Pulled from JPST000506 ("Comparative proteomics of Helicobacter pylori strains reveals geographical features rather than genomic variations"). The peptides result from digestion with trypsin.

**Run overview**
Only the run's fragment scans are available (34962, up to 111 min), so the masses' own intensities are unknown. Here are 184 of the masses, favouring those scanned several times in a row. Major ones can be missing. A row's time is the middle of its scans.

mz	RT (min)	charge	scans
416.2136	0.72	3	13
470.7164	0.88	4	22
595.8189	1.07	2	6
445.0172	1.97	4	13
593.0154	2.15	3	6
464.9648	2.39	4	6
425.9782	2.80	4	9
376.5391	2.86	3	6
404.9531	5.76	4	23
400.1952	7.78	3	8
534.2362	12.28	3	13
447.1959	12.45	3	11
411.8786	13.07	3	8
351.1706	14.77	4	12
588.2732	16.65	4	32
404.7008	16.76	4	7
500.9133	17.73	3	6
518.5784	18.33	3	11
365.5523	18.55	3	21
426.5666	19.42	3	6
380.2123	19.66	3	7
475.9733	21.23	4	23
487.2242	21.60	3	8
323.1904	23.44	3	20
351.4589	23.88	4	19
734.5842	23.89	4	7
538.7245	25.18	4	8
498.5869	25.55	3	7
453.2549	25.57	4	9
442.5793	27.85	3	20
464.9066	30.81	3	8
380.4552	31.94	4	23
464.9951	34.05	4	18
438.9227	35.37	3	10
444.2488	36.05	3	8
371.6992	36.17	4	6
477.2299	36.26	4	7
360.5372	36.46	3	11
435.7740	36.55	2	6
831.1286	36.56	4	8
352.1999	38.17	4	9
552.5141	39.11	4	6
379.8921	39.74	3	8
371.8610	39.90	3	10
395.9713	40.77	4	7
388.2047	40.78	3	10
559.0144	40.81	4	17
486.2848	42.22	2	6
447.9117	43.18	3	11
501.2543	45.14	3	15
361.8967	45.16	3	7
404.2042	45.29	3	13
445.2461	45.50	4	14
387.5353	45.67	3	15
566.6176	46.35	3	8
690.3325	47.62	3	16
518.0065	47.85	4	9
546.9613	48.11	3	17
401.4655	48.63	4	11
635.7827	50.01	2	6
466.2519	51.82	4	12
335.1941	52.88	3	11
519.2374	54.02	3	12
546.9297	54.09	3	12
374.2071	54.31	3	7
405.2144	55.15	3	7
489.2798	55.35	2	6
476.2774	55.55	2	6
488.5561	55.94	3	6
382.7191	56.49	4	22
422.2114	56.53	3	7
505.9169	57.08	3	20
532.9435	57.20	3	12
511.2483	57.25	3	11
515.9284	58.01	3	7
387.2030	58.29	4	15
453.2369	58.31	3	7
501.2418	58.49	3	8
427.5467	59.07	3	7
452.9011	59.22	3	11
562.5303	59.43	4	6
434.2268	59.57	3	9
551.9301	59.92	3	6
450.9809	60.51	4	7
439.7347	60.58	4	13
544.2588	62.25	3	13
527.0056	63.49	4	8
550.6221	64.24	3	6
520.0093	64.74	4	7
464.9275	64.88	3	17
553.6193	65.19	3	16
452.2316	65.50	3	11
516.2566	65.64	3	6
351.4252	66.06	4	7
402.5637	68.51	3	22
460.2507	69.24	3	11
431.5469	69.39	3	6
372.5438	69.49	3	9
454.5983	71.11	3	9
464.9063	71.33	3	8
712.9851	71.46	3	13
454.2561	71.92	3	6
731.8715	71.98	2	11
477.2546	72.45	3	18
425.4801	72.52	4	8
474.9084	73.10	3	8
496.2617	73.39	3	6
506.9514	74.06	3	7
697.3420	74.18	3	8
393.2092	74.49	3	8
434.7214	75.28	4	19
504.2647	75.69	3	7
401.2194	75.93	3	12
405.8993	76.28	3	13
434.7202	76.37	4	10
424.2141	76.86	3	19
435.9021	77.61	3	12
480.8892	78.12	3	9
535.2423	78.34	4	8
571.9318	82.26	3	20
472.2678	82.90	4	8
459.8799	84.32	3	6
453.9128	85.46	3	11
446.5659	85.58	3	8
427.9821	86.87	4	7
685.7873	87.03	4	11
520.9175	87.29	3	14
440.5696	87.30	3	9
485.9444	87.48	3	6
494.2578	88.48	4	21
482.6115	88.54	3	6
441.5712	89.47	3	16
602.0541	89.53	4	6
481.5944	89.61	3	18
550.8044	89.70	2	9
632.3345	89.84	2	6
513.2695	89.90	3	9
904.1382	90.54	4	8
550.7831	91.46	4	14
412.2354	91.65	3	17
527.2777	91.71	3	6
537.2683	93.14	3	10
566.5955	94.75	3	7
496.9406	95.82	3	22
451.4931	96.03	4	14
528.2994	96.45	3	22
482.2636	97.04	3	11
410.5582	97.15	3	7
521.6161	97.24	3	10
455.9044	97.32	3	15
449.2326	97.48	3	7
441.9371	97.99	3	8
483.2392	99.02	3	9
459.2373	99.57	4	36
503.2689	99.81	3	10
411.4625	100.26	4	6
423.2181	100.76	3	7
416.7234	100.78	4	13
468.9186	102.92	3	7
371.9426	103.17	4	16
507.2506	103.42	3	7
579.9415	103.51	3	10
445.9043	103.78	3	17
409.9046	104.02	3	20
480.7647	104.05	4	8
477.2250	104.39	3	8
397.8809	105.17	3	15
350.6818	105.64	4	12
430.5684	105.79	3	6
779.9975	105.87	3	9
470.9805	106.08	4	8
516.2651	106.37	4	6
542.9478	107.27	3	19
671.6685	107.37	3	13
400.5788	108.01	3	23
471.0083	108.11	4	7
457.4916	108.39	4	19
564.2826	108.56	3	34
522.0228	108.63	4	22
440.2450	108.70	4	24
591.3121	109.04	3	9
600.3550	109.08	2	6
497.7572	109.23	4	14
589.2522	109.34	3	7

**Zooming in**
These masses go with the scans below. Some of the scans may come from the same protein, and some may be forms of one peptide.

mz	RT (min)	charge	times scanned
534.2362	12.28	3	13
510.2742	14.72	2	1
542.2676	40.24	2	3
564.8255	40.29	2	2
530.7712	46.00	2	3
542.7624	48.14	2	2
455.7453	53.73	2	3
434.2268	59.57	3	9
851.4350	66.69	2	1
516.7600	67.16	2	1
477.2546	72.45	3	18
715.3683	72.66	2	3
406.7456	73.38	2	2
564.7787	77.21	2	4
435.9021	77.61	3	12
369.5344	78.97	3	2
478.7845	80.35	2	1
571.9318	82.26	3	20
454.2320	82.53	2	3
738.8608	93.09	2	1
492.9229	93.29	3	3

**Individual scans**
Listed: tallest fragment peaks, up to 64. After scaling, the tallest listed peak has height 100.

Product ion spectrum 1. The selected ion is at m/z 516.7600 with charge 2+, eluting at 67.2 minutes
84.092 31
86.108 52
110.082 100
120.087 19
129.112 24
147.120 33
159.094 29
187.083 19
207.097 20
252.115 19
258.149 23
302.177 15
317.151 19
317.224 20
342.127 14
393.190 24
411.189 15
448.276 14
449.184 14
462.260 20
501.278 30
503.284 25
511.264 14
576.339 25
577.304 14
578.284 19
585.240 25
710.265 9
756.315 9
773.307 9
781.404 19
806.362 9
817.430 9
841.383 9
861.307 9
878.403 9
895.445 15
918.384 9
Peptide: HNGFEMGLK (prob. 0.90)
Ions assigned:
- b_2, 252.115
- y_3, 317.224
- y_5, 577.304
- b_5, 585.240
- b_7, 773.307
- y_7, 781.404
- y_8-NH3, 878.403
- y_8, 895.445

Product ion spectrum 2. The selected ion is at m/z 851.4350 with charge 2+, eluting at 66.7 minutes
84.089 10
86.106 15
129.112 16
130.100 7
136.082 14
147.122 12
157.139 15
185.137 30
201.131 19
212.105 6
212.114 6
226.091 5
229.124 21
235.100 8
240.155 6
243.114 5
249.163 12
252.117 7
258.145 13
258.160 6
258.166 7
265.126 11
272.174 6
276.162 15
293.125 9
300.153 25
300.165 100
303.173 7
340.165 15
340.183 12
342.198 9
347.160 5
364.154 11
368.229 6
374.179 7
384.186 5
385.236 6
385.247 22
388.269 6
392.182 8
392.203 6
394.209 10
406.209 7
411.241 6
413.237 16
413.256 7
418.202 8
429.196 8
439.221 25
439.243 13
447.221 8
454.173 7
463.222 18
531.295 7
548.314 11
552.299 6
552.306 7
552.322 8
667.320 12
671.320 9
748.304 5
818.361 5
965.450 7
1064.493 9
Peptide: AKPNQVVFFSHNDAK (prob. 0.90)
Ions assigned:
- b_4-NH3, 394.209
- b_4, 411.241
- y_4, 447.221
- y_6, 671.320
- y_8, 965.450

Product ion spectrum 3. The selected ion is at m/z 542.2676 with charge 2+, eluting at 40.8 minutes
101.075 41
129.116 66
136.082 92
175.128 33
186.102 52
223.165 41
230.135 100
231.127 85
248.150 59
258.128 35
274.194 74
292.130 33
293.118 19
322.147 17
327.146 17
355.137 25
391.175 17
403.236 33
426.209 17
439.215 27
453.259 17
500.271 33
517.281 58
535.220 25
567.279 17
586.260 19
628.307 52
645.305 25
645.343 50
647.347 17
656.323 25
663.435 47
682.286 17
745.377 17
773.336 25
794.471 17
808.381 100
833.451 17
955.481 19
Peptide: QFYQNEVR (prob. 0.99)
Ions assigned:
- imm(R), 129.116
- b_2-H2O, 258.128
- y_2, 274.194
- y_3, 403.236
- y_4, 517.281
- internal-YQNE, 535.220
- y_5-NH3, 628.307
- y_5, 645.343
- y_7, 955.481

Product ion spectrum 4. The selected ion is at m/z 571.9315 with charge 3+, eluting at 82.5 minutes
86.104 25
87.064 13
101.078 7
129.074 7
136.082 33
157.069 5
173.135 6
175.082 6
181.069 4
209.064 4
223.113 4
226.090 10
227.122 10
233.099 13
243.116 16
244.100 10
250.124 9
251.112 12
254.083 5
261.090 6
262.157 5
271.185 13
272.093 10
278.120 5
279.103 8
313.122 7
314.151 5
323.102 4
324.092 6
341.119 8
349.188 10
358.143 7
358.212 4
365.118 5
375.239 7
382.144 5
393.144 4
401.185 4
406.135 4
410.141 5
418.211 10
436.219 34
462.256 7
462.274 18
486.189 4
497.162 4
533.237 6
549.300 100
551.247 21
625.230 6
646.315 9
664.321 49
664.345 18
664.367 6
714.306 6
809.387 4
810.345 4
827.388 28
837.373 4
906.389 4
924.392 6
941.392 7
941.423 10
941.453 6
Peptide: GANQDSSINYDSSSRL (prob. 0.90)
Ions assigned:
- y_3-NH3, 358.212
- y_3, 375.239
- y_4, 462.274
- b_5, 486.189
- y_5, 549.300
- y_6-H2O, 646.315
- y_6, 664.321
- y_7-H2O, 809.387
- y_7, 827.388
- y_8-NH3, 924.392
- y_8, 941.423

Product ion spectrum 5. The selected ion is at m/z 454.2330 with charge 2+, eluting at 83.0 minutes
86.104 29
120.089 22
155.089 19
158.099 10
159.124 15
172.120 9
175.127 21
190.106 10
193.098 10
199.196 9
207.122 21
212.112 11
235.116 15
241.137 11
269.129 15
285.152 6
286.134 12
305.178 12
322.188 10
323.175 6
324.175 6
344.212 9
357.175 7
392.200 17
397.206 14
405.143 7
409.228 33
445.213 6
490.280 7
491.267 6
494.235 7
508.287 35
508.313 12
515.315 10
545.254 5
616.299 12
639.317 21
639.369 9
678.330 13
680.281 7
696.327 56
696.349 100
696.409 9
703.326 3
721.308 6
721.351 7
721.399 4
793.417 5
Peptide: GGPGMVSFR (prob. 0.99)
Ions assigned:
- b_4, 269.129
- y_2, 322.188
- y_3-NH3, 392.200
- y_7++, 397.206
- precursor-H2O++, 445.213
- y_4-H2O, 490.280
- y_4-NH3, 491.267
- y_4, 508.287
- y_6-H2O, 678.330
- y_6, 696.349
- y_7, 793.417

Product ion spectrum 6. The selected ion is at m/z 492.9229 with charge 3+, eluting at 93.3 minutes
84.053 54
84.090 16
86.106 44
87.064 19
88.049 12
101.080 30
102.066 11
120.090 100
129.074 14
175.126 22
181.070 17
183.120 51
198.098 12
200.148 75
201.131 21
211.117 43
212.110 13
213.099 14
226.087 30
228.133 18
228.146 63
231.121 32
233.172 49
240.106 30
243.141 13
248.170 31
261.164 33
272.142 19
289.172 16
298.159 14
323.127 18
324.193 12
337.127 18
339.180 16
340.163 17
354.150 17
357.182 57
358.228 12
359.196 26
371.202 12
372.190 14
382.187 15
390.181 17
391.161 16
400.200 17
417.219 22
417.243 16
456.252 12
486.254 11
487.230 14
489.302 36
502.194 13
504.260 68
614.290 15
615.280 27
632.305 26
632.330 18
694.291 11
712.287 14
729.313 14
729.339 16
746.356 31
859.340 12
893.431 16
Peptide: NLEVQFNQSQNR (prob. 0.99)
Ions assigned:
- b_2, 228.133
- y_2-NH3, 272.142
- b_3, 357.182
- internal-QFN, 390.181
- y_3-NH3, 400.200
- y_3, 417.219
- b_4, 456.252
- y_4-H2O, 486.254
- precursor-NH3+++, 487.230
- y_4, 504.260
- y_5-H2O, 614.290
- y_5-NH3, 615.280
- y_5, 632.305
- y_6-NH3, 729.339
- y_6, 746.356
- y_7, 893.431

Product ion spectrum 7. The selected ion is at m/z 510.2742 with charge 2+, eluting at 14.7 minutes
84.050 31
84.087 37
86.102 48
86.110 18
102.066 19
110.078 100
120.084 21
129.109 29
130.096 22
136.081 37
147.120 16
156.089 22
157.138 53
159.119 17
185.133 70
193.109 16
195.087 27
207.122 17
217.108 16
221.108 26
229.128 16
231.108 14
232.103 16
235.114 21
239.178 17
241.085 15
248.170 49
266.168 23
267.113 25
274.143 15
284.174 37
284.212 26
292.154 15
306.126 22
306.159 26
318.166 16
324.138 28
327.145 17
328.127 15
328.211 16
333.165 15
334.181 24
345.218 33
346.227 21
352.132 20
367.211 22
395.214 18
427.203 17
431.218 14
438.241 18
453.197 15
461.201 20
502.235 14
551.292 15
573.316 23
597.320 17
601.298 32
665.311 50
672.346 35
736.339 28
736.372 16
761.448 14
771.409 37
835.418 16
Peptide: ALVAYAM[Oxidation]HK (prob. 0.90)
Ions assigned:
- y_2, 284.174
- y_3-CH4SO, 367.211
- y_5, 665.311
- y_6-CH4SO, 672.346
- y_6, 736.339
- b_7, 736.372
- y_7, 835.418

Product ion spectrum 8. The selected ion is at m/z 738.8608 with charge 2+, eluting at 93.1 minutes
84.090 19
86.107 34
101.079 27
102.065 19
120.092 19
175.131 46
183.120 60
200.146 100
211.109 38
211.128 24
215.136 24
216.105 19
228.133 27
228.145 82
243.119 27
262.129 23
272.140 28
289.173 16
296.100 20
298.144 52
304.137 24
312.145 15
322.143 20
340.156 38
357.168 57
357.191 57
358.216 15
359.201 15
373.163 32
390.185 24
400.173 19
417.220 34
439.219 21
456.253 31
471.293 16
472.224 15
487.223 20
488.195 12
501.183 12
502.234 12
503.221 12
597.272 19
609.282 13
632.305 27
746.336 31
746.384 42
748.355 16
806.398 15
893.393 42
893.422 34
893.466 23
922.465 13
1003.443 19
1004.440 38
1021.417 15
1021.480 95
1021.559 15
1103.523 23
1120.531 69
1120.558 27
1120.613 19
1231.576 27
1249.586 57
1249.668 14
Same neutral mass as scan 6, at another charge and at about the same time. Shared peaks include that scan's b_2, b_4, y_3, y_5 and y_7.
Peptide: NLEVQFNQSQNR (prob. 0.99)
Ions assigned:
- b_2-NH3, 211.109
- b_2, 228.133
- y_2-NH3, 272.140
- b_3-NH3, 340.156
- y_3, 417.220
- b_4-NH3, 439.219
- b_4, 456.253
- y_4-NH3, 487.223
- y_8-H2O++, 502.234
- y_5, 632.305
- y_7, 893.422
- y_8-NH3, 1004.440
- y_8, 1021.480
- y_9-NH3, 1103.523
- y_9, 1120.558
- y_10-H2O, 1231.576
- y_10, 1249.586

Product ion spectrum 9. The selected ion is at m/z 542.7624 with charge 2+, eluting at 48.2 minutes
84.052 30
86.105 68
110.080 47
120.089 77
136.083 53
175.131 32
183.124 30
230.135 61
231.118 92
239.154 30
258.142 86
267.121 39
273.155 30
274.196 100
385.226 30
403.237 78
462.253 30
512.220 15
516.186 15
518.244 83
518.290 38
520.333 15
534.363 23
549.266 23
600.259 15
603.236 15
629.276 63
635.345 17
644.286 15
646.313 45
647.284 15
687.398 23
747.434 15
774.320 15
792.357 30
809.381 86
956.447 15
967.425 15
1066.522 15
Peptide: QFYQDEVR (prob. 0.95)
Ions assigned:
- y_3-H2O, 385.226
- y_3, 403.237
- y_5, 646.313
- y_6-NH3, 792.357
- y_6, 809.381
- y_7, 956.447

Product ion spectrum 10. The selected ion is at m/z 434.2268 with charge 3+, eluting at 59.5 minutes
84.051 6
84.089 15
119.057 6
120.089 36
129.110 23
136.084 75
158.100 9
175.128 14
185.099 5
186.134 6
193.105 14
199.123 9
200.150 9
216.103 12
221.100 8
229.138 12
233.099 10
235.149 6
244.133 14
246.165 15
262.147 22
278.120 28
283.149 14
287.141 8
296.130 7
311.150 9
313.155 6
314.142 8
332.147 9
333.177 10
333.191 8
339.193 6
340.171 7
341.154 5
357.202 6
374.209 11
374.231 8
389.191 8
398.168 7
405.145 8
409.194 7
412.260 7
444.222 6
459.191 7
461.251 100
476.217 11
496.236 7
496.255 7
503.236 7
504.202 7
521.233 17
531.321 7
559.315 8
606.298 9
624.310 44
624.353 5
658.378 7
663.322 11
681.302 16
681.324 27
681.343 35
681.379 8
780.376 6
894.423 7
Peptide: SGVYNVGYSQAR (prob. 0.99)
Ions assigned:
- b_3, 244.133
- y_3, 374.209
- y_4-NH3, 444.222
- y_4, 461.251
- b_5-NH3, 504.202
- b_5, 521.233
- y_5-H2O, 606.298
- y_5, 624.310
- y_6-H2O, 663.322
- y_6, 681.324

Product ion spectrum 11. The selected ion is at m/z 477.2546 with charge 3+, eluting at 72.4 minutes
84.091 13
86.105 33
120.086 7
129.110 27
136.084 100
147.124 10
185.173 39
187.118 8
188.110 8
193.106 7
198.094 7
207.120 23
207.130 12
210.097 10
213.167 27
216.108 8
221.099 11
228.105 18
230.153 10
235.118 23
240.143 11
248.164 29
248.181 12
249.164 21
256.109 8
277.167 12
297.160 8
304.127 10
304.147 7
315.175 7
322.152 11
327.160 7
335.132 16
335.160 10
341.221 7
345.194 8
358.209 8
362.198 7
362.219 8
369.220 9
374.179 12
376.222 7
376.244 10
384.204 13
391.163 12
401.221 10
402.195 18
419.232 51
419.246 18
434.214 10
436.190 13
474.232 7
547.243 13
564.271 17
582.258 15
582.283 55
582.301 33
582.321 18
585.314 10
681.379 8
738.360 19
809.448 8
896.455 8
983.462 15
Peptide: VIYASSAGVYGNTK (prob. 0.99)
Ions assigned:
- y_2-H2O, 230.153
- y_2, 248.164
- internal-YGN, 335.132
- b_3-H2O, 358.209
- y_3, 362.198
- b_3, 376.222
- y_4-H2O, 401.221
- y_4-NH3, 402.195
- y_4, 419.232
- y_5-H2O, 564.271
- y_5, 582.283
- y_9, 896.455
- y_10, 983.462

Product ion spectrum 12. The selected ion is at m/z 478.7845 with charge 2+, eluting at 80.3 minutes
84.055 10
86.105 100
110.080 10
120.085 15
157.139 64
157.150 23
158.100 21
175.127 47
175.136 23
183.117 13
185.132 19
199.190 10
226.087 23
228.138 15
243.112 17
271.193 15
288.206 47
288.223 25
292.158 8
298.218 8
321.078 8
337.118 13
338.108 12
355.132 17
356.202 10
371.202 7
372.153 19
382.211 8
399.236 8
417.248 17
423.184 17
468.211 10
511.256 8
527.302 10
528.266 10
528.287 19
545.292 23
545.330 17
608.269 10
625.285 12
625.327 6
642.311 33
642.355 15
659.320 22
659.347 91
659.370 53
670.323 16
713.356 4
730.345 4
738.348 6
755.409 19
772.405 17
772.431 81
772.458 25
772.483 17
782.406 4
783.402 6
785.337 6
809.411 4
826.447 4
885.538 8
Peptide: ALLNQELR (prob. 0.95)
Ions assigned:
- b_2, 185.132
- y_2, 288.206
- b_3, 298.218
- internal-NQE, 372.153
- y_3-H2O, 399.236
- y_3, 417.248
- y_4-H2O, 527.302
- y_4-NH3, 528.287
- y_5-NH3, 642.311
- y_5, 659.347
- y_6-NH3, 755.409
- y_6, 772.431
- y_7, 885.538

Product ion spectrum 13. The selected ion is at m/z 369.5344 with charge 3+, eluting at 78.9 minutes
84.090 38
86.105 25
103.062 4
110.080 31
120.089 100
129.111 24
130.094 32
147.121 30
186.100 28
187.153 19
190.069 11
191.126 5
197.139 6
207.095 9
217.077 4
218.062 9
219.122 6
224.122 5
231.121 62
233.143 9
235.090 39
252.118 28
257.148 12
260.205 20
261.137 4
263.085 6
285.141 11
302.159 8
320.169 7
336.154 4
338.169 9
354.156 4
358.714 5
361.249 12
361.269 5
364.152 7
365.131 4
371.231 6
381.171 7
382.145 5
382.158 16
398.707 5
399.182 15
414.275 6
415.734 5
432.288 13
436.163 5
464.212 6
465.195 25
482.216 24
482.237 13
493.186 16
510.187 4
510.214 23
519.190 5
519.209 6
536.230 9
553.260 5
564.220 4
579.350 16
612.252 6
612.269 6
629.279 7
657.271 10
Peptide: EFNHFATLK (prob. 0.90)
Ions assigned:
- y_6++, 358.714
- y_3, 361.249
- y_4-H2O, 414.275
- y_7++, 415.734
- y_4, 432.288
- b_4-H2O, 510.214
- y_5, 579.350

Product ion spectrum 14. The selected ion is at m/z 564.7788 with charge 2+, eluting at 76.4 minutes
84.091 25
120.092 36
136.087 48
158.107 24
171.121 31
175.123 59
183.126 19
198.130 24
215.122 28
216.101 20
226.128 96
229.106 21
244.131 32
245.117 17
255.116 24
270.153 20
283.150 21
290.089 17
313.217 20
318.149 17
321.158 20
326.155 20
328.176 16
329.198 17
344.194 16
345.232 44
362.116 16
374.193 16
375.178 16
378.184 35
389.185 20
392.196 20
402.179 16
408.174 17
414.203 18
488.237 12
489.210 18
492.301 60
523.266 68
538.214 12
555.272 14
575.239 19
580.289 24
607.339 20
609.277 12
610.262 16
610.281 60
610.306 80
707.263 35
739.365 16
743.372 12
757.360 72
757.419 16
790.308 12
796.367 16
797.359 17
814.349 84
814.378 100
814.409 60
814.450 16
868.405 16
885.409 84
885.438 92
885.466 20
Peptide: GSVAGFSGAYGR (prob. 0.90)
Ions assigned:
- b_3, 244.131
- y_3-NH3, 378.184
- y_5, 523.266
- y_6, 610.306
- y_7-H2O, 739.365
- y_7, 757.360
- y_8-H2O, 796.367
- y_8-NH3, 797.359
- y_8, 814.378
- y_9-NH3, 868.405
- y_9, 885.409

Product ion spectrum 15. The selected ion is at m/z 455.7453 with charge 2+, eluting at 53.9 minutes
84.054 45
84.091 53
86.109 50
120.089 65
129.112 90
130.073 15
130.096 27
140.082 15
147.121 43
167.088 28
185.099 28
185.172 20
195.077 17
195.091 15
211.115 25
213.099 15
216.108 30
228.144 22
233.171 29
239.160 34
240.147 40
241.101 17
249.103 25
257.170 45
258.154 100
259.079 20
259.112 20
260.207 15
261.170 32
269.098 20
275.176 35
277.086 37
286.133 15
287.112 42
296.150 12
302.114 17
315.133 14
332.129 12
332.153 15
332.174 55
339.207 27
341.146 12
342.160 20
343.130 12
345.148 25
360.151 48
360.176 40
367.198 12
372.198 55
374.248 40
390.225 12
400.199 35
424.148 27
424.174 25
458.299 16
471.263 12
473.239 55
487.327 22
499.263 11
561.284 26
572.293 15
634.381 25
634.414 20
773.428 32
Peptide: M[Oxidation]EFLVQK (prob. 0.85)
Ions assigned:
- b_2-H2O, 259.079
- y_2, 275.176
- b_2, 277.086
- b_3, 424.148
- b_4-CH4SO, 473.239
- y_4, 487.327
- y_5, 634.381

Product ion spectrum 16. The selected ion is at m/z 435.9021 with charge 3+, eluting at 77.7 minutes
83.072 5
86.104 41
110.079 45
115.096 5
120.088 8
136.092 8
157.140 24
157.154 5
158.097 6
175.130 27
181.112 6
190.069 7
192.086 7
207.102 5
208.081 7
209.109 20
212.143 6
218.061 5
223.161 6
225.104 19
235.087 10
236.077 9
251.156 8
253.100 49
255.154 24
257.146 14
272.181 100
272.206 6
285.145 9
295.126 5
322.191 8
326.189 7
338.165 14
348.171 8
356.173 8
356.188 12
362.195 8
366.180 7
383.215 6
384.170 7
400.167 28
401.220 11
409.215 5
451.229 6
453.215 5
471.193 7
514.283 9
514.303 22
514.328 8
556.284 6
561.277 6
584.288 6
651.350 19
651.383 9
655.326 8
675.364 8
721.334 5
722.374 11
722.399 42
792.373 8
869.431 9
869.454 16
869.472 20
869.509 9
Peptide: ALDHFAHLEPR (prob. 0.99)
Ions assigned:
- y_5++, 326.189
- y_3, 401.220
- y_4, 514.303
- y_9++, 561.277
- b_5, 584.288
- y_5, 651.350
- b_6, 655.326
- y_6, 722.399
- b_7, 792.373
- y_7, 869.454

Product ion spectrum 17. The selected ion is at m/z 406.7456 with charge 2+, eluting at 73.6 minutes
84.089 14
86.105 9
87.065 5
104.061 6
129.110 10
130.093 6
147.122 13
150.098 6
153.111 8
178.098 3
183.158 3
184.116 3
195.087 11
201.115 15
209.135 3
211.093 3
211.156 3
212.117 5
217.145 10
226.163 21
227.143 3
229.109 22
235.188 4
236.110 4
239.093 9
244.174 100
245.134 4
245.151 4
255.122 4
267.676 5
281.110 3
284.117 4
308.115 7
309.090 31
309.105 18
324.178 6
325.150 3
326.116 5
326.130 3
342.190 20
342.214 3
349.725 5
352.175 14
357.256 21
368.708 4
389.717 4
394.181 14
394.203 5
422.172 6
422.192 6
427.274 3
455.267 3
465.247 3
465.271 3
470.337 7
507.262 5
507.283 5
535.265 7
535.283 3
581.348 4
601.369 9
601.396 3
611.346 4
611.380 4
Peptide: NPMLLPK (prob. 0.90)
Ions assigned:
- y_2-NH3, 227.143
- b_3-NH3, 326.116
- y_3, 357.256
- y_4, 470.337
- y_5, 601.369

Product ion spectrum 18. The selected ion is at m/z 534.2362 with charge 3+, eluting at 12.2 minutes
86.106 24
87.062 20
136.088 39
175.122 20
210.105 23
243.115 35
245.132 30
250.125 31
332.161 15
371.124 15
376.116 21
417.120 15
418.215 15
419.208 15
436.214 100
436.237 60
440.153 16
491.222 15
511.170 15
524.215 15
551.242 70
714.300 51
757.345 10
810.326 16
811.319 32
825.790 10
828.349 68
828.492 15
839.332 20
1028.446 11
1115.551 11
Relative to scan 4, this peptide measures about 113.09 Da lighter. Moved by the same mass: that scan's y_5 to 436.214 (y_4 here), y_6 to 551.242 (y_5 here), y_7 to 714.300 (y_6 here), y_8 to 828.349 (y_7 here).
Peptide: GANQDSSINYDSSSR (prob. 0.90)
Ions assigned:
- y_1, 175.122
- y_3-NH3, 332.161
- y_4, 436.214
- y_5, 551.242
- y_6, 714.300
- y_7-H2O, 810.326
- y_7-NH3, 811.319
- y_7, 828.349
- y_9, 1028.446

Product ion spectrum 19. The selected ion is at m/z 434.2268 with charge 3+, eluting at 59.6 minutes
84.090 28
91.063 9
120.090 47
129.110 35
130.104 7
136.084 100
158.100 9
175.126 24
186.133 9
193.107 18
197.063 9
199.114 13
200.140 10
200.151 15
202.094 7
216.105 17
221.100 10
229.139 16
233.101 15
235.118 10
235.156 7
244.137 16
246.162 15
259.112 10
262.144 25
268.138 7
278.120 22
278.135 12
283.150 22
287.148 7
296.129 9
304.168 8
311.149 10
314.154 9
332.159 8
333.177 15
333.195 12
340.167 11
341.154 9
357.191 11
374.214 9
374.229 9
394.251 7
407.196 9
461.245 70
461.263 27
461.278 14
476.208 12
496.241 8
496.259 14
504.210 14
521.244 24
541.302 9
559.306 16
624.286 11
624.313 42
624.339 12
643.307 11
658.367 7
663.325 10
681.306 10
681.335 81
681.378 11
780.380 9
Same precursor as scan 10 and at about the same time. Shared peaks include that scan's b_5, y_3, y_4, y_5 and y_6.
Peptide: SGVYNVGYSQAR (prob. 0.99)
Ions assigned:
- y_6-H2O++, 332.159
- y_3-NH3, 357.191
- y_3, 374.214
- b_4, 407.196
- y_4, 461.245
- b_5-NH3, 504.210
- b_5, 521.244
- y_5, 624.313
- y_6-H2O, 663.325
- y_6, 681.335

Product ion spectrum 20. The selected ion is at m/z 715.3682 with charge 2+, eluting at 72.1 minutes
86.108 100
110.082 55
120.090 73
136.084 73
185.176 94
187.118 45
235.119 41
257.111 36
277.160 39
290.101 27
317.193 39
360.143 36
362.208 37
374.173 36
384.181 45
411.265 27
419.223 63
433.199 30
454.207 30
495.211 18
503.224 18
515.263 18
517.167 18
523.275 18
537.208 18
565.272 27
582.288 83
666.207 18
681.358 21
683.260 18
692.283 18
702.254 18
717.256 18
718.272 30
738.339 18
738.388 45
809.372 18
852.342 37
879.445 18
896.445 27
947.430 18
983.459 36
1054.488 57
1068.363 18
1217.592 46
Same neutral mass as scan 11, at another charge and at about the same time. The peaks in common include scan 11's y_4, y_5 and y_9.
Peptide: VIYASSAGVYGNTK (prob. 0.99)
Ions assigned:
- y_3, 362.208
- y_4, 419.223
- y_5-NH3, 565.272
- y_5, 582.288
- y_6, 681.358
- y_7, 738.388
- y_9, 896.445
- y_12, 1217.592

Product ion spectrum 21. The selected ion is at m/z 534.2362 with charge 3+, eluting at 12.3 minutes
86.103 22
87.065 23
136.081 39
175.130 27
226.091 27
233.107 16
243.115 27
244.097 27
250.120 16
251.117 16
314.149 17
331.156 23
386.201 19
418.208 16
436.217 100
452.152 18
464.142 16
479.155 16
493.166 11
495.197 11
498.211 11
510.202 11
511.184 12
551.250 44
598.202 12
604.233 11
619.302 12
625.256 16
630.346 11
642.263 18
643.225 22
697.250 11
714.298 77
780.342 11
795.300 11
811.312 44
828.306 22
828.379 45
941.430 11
Same precursor as scan 18 and at about the same time. Shared peaks include that scan's y_4, y_5 and y_6.
Peptide: GANQDSSINYDSSSR (prob. 0.90)
Ions assigned:
- y_4-H2O, 418.208
- y_4, 436.217
- y_5, 551.250
- b_7-NH3, 643.225
- y_6, 714.298
- y_7-NH3, 811.312
- y_8, 941.430

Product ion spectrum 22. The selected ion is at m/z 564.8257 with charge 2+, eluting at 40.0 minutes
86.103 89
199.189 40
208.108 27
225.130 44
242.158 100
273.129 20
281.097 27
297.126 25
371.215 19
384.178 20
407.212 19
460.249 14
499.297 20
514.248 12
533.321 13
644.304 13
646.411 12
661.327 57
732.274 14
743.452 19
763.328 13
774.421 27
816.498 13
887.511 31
Peptide: IQIISNAQNK (prob. 0.90)
Ions assigned:
- y_4, 460.249
- y_6-NH3, 644.304
- y_6, 661.327
- y_7, 774.421
- y_8, 887.511

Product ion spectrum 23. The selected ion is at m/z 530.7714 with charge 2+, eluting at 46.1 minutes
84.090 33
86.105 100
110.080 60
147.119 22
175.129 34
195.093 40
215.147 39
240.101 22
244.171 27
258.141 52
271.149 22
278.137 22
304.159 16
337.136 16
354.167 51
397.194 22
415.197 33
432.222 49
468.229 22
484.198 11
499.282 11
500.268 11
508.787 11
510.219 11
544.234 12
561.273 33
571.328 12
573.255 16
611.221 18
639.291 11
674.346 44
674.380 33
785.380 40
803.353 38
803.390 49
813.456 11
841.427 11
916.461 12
Peptide: SGIELEQER (prob. 0.99)
Ions assigned:
- b_3, 258.141
- y_2, 304.159
- y_3-NH3, 415.197
- y_3, 432.222
- b_5, 500.268
- y_4-NH3, 544.234
- y_4, 561.273
- y_5, 674.346
- y_6-H2O, 785.380
- y_6, 803.390
- y_7, 916.461

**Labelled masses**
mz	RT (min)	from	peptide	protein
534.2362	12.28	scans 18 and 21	GANQDSSINYDSSSR	CopG family transcriptional regulator (A0AB37V0A3)
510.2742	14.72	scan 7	ALVAYAM[Oxidation]HK	rplC
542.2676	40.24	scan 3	QFYQNEVR	rplE
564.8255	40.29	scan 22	IQIISNAQNK	Outer membrane beta-barrel protein (A0A3N5CJW6)
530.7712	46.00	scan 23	SGIELEQER	DUF874 family protein (A0A7G1HNC6)
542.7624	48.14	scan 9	QFYQDEVR	rplE (or a close relative)
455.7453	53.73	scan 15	M[Oxidation]EFLVQK	rplC
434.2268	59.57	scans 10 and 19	SGVYNVGYSQAR	rfaD
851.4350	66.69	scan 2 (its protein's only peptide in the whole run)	AKPNQVVFFSHNDAK	Pyridoxal phosphate-dependent aminotransferase family protein (A0ABD7CBT9) (rests on one peptide)
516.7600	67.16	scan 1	HNGFEMGLK	Outer membrane beta-barrel protein (A0A3N5CJW6)
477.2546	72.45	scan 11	VIYASSAGVYGNTK	rfaD
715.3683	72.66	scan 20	VIYASSAGVYGNTK	rfaD
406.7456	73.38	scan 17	NPMLLPK	rplE
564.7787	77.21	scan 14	GSVAGFSGAYGR	rplC
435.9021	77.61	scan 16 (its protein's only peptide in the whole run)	ALDHFAHLEPR	hslV (rests on one peptide)
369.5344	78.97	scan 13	EFNHFATLK	rplC
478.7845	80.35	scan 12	ALLNQELR	Penta-phosphate guanosine-3'-pyrophosphohydrolase (A0A4Y4WU36)
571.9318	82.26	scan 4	GANQDSSINYDSSSRL	CopG family transcriptional regulator (A0AB37V0A3)
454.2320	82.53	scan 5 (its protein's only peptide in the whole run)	GGPGMVSFR	obg (rests on one peptide)
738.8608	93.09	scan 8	NLEVQFNQSQNR	a variant or close relative of Outer membrane beta-barrel protein (A0A3N5CJW6)
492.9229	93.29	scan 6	NLEVQFNQSQNR	a variant or close relative of Outer membrane beta-barrel protein (A0A3N5CJW6)

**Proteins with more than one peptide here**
- Scans 1, 6, 8 and 22: 3 peptides of Outer membrane beta-barrel protein (EGW01_05775, A0A3N5CJW6) or of its close relatives.
- Scans 3, 9 and 17: 3 peptides of Large ribosomal subunit protein uL5 (rplE, Q9ZJS4). These scans cover residues 6-13 and 24-30 of its 181 residues. 1 of the peptides could also come from a close relative.
- Scans 4, 18 and 21: 2 peptides of CopG family transcriptional regulator (EC547_02820, A0AB37V0A3). These scans cover residues 66-81 of its 81 residues.
- Scans 7, 13, 14 and 15: 4 peptides of Large ribosomal subunit protein uL3 (rplC, P56031). These scans cover residues 1-7, 39-47, 65-73 and 176-187 of its 191 residues.
- Scans 10, 11, 19 and 20: 2 peptides of ADP-glyceromanno-heptose 6-epimerase (rfaD, A0AB74KK27). These scans cover residues 133-146 and 248-259 of its 330 residues.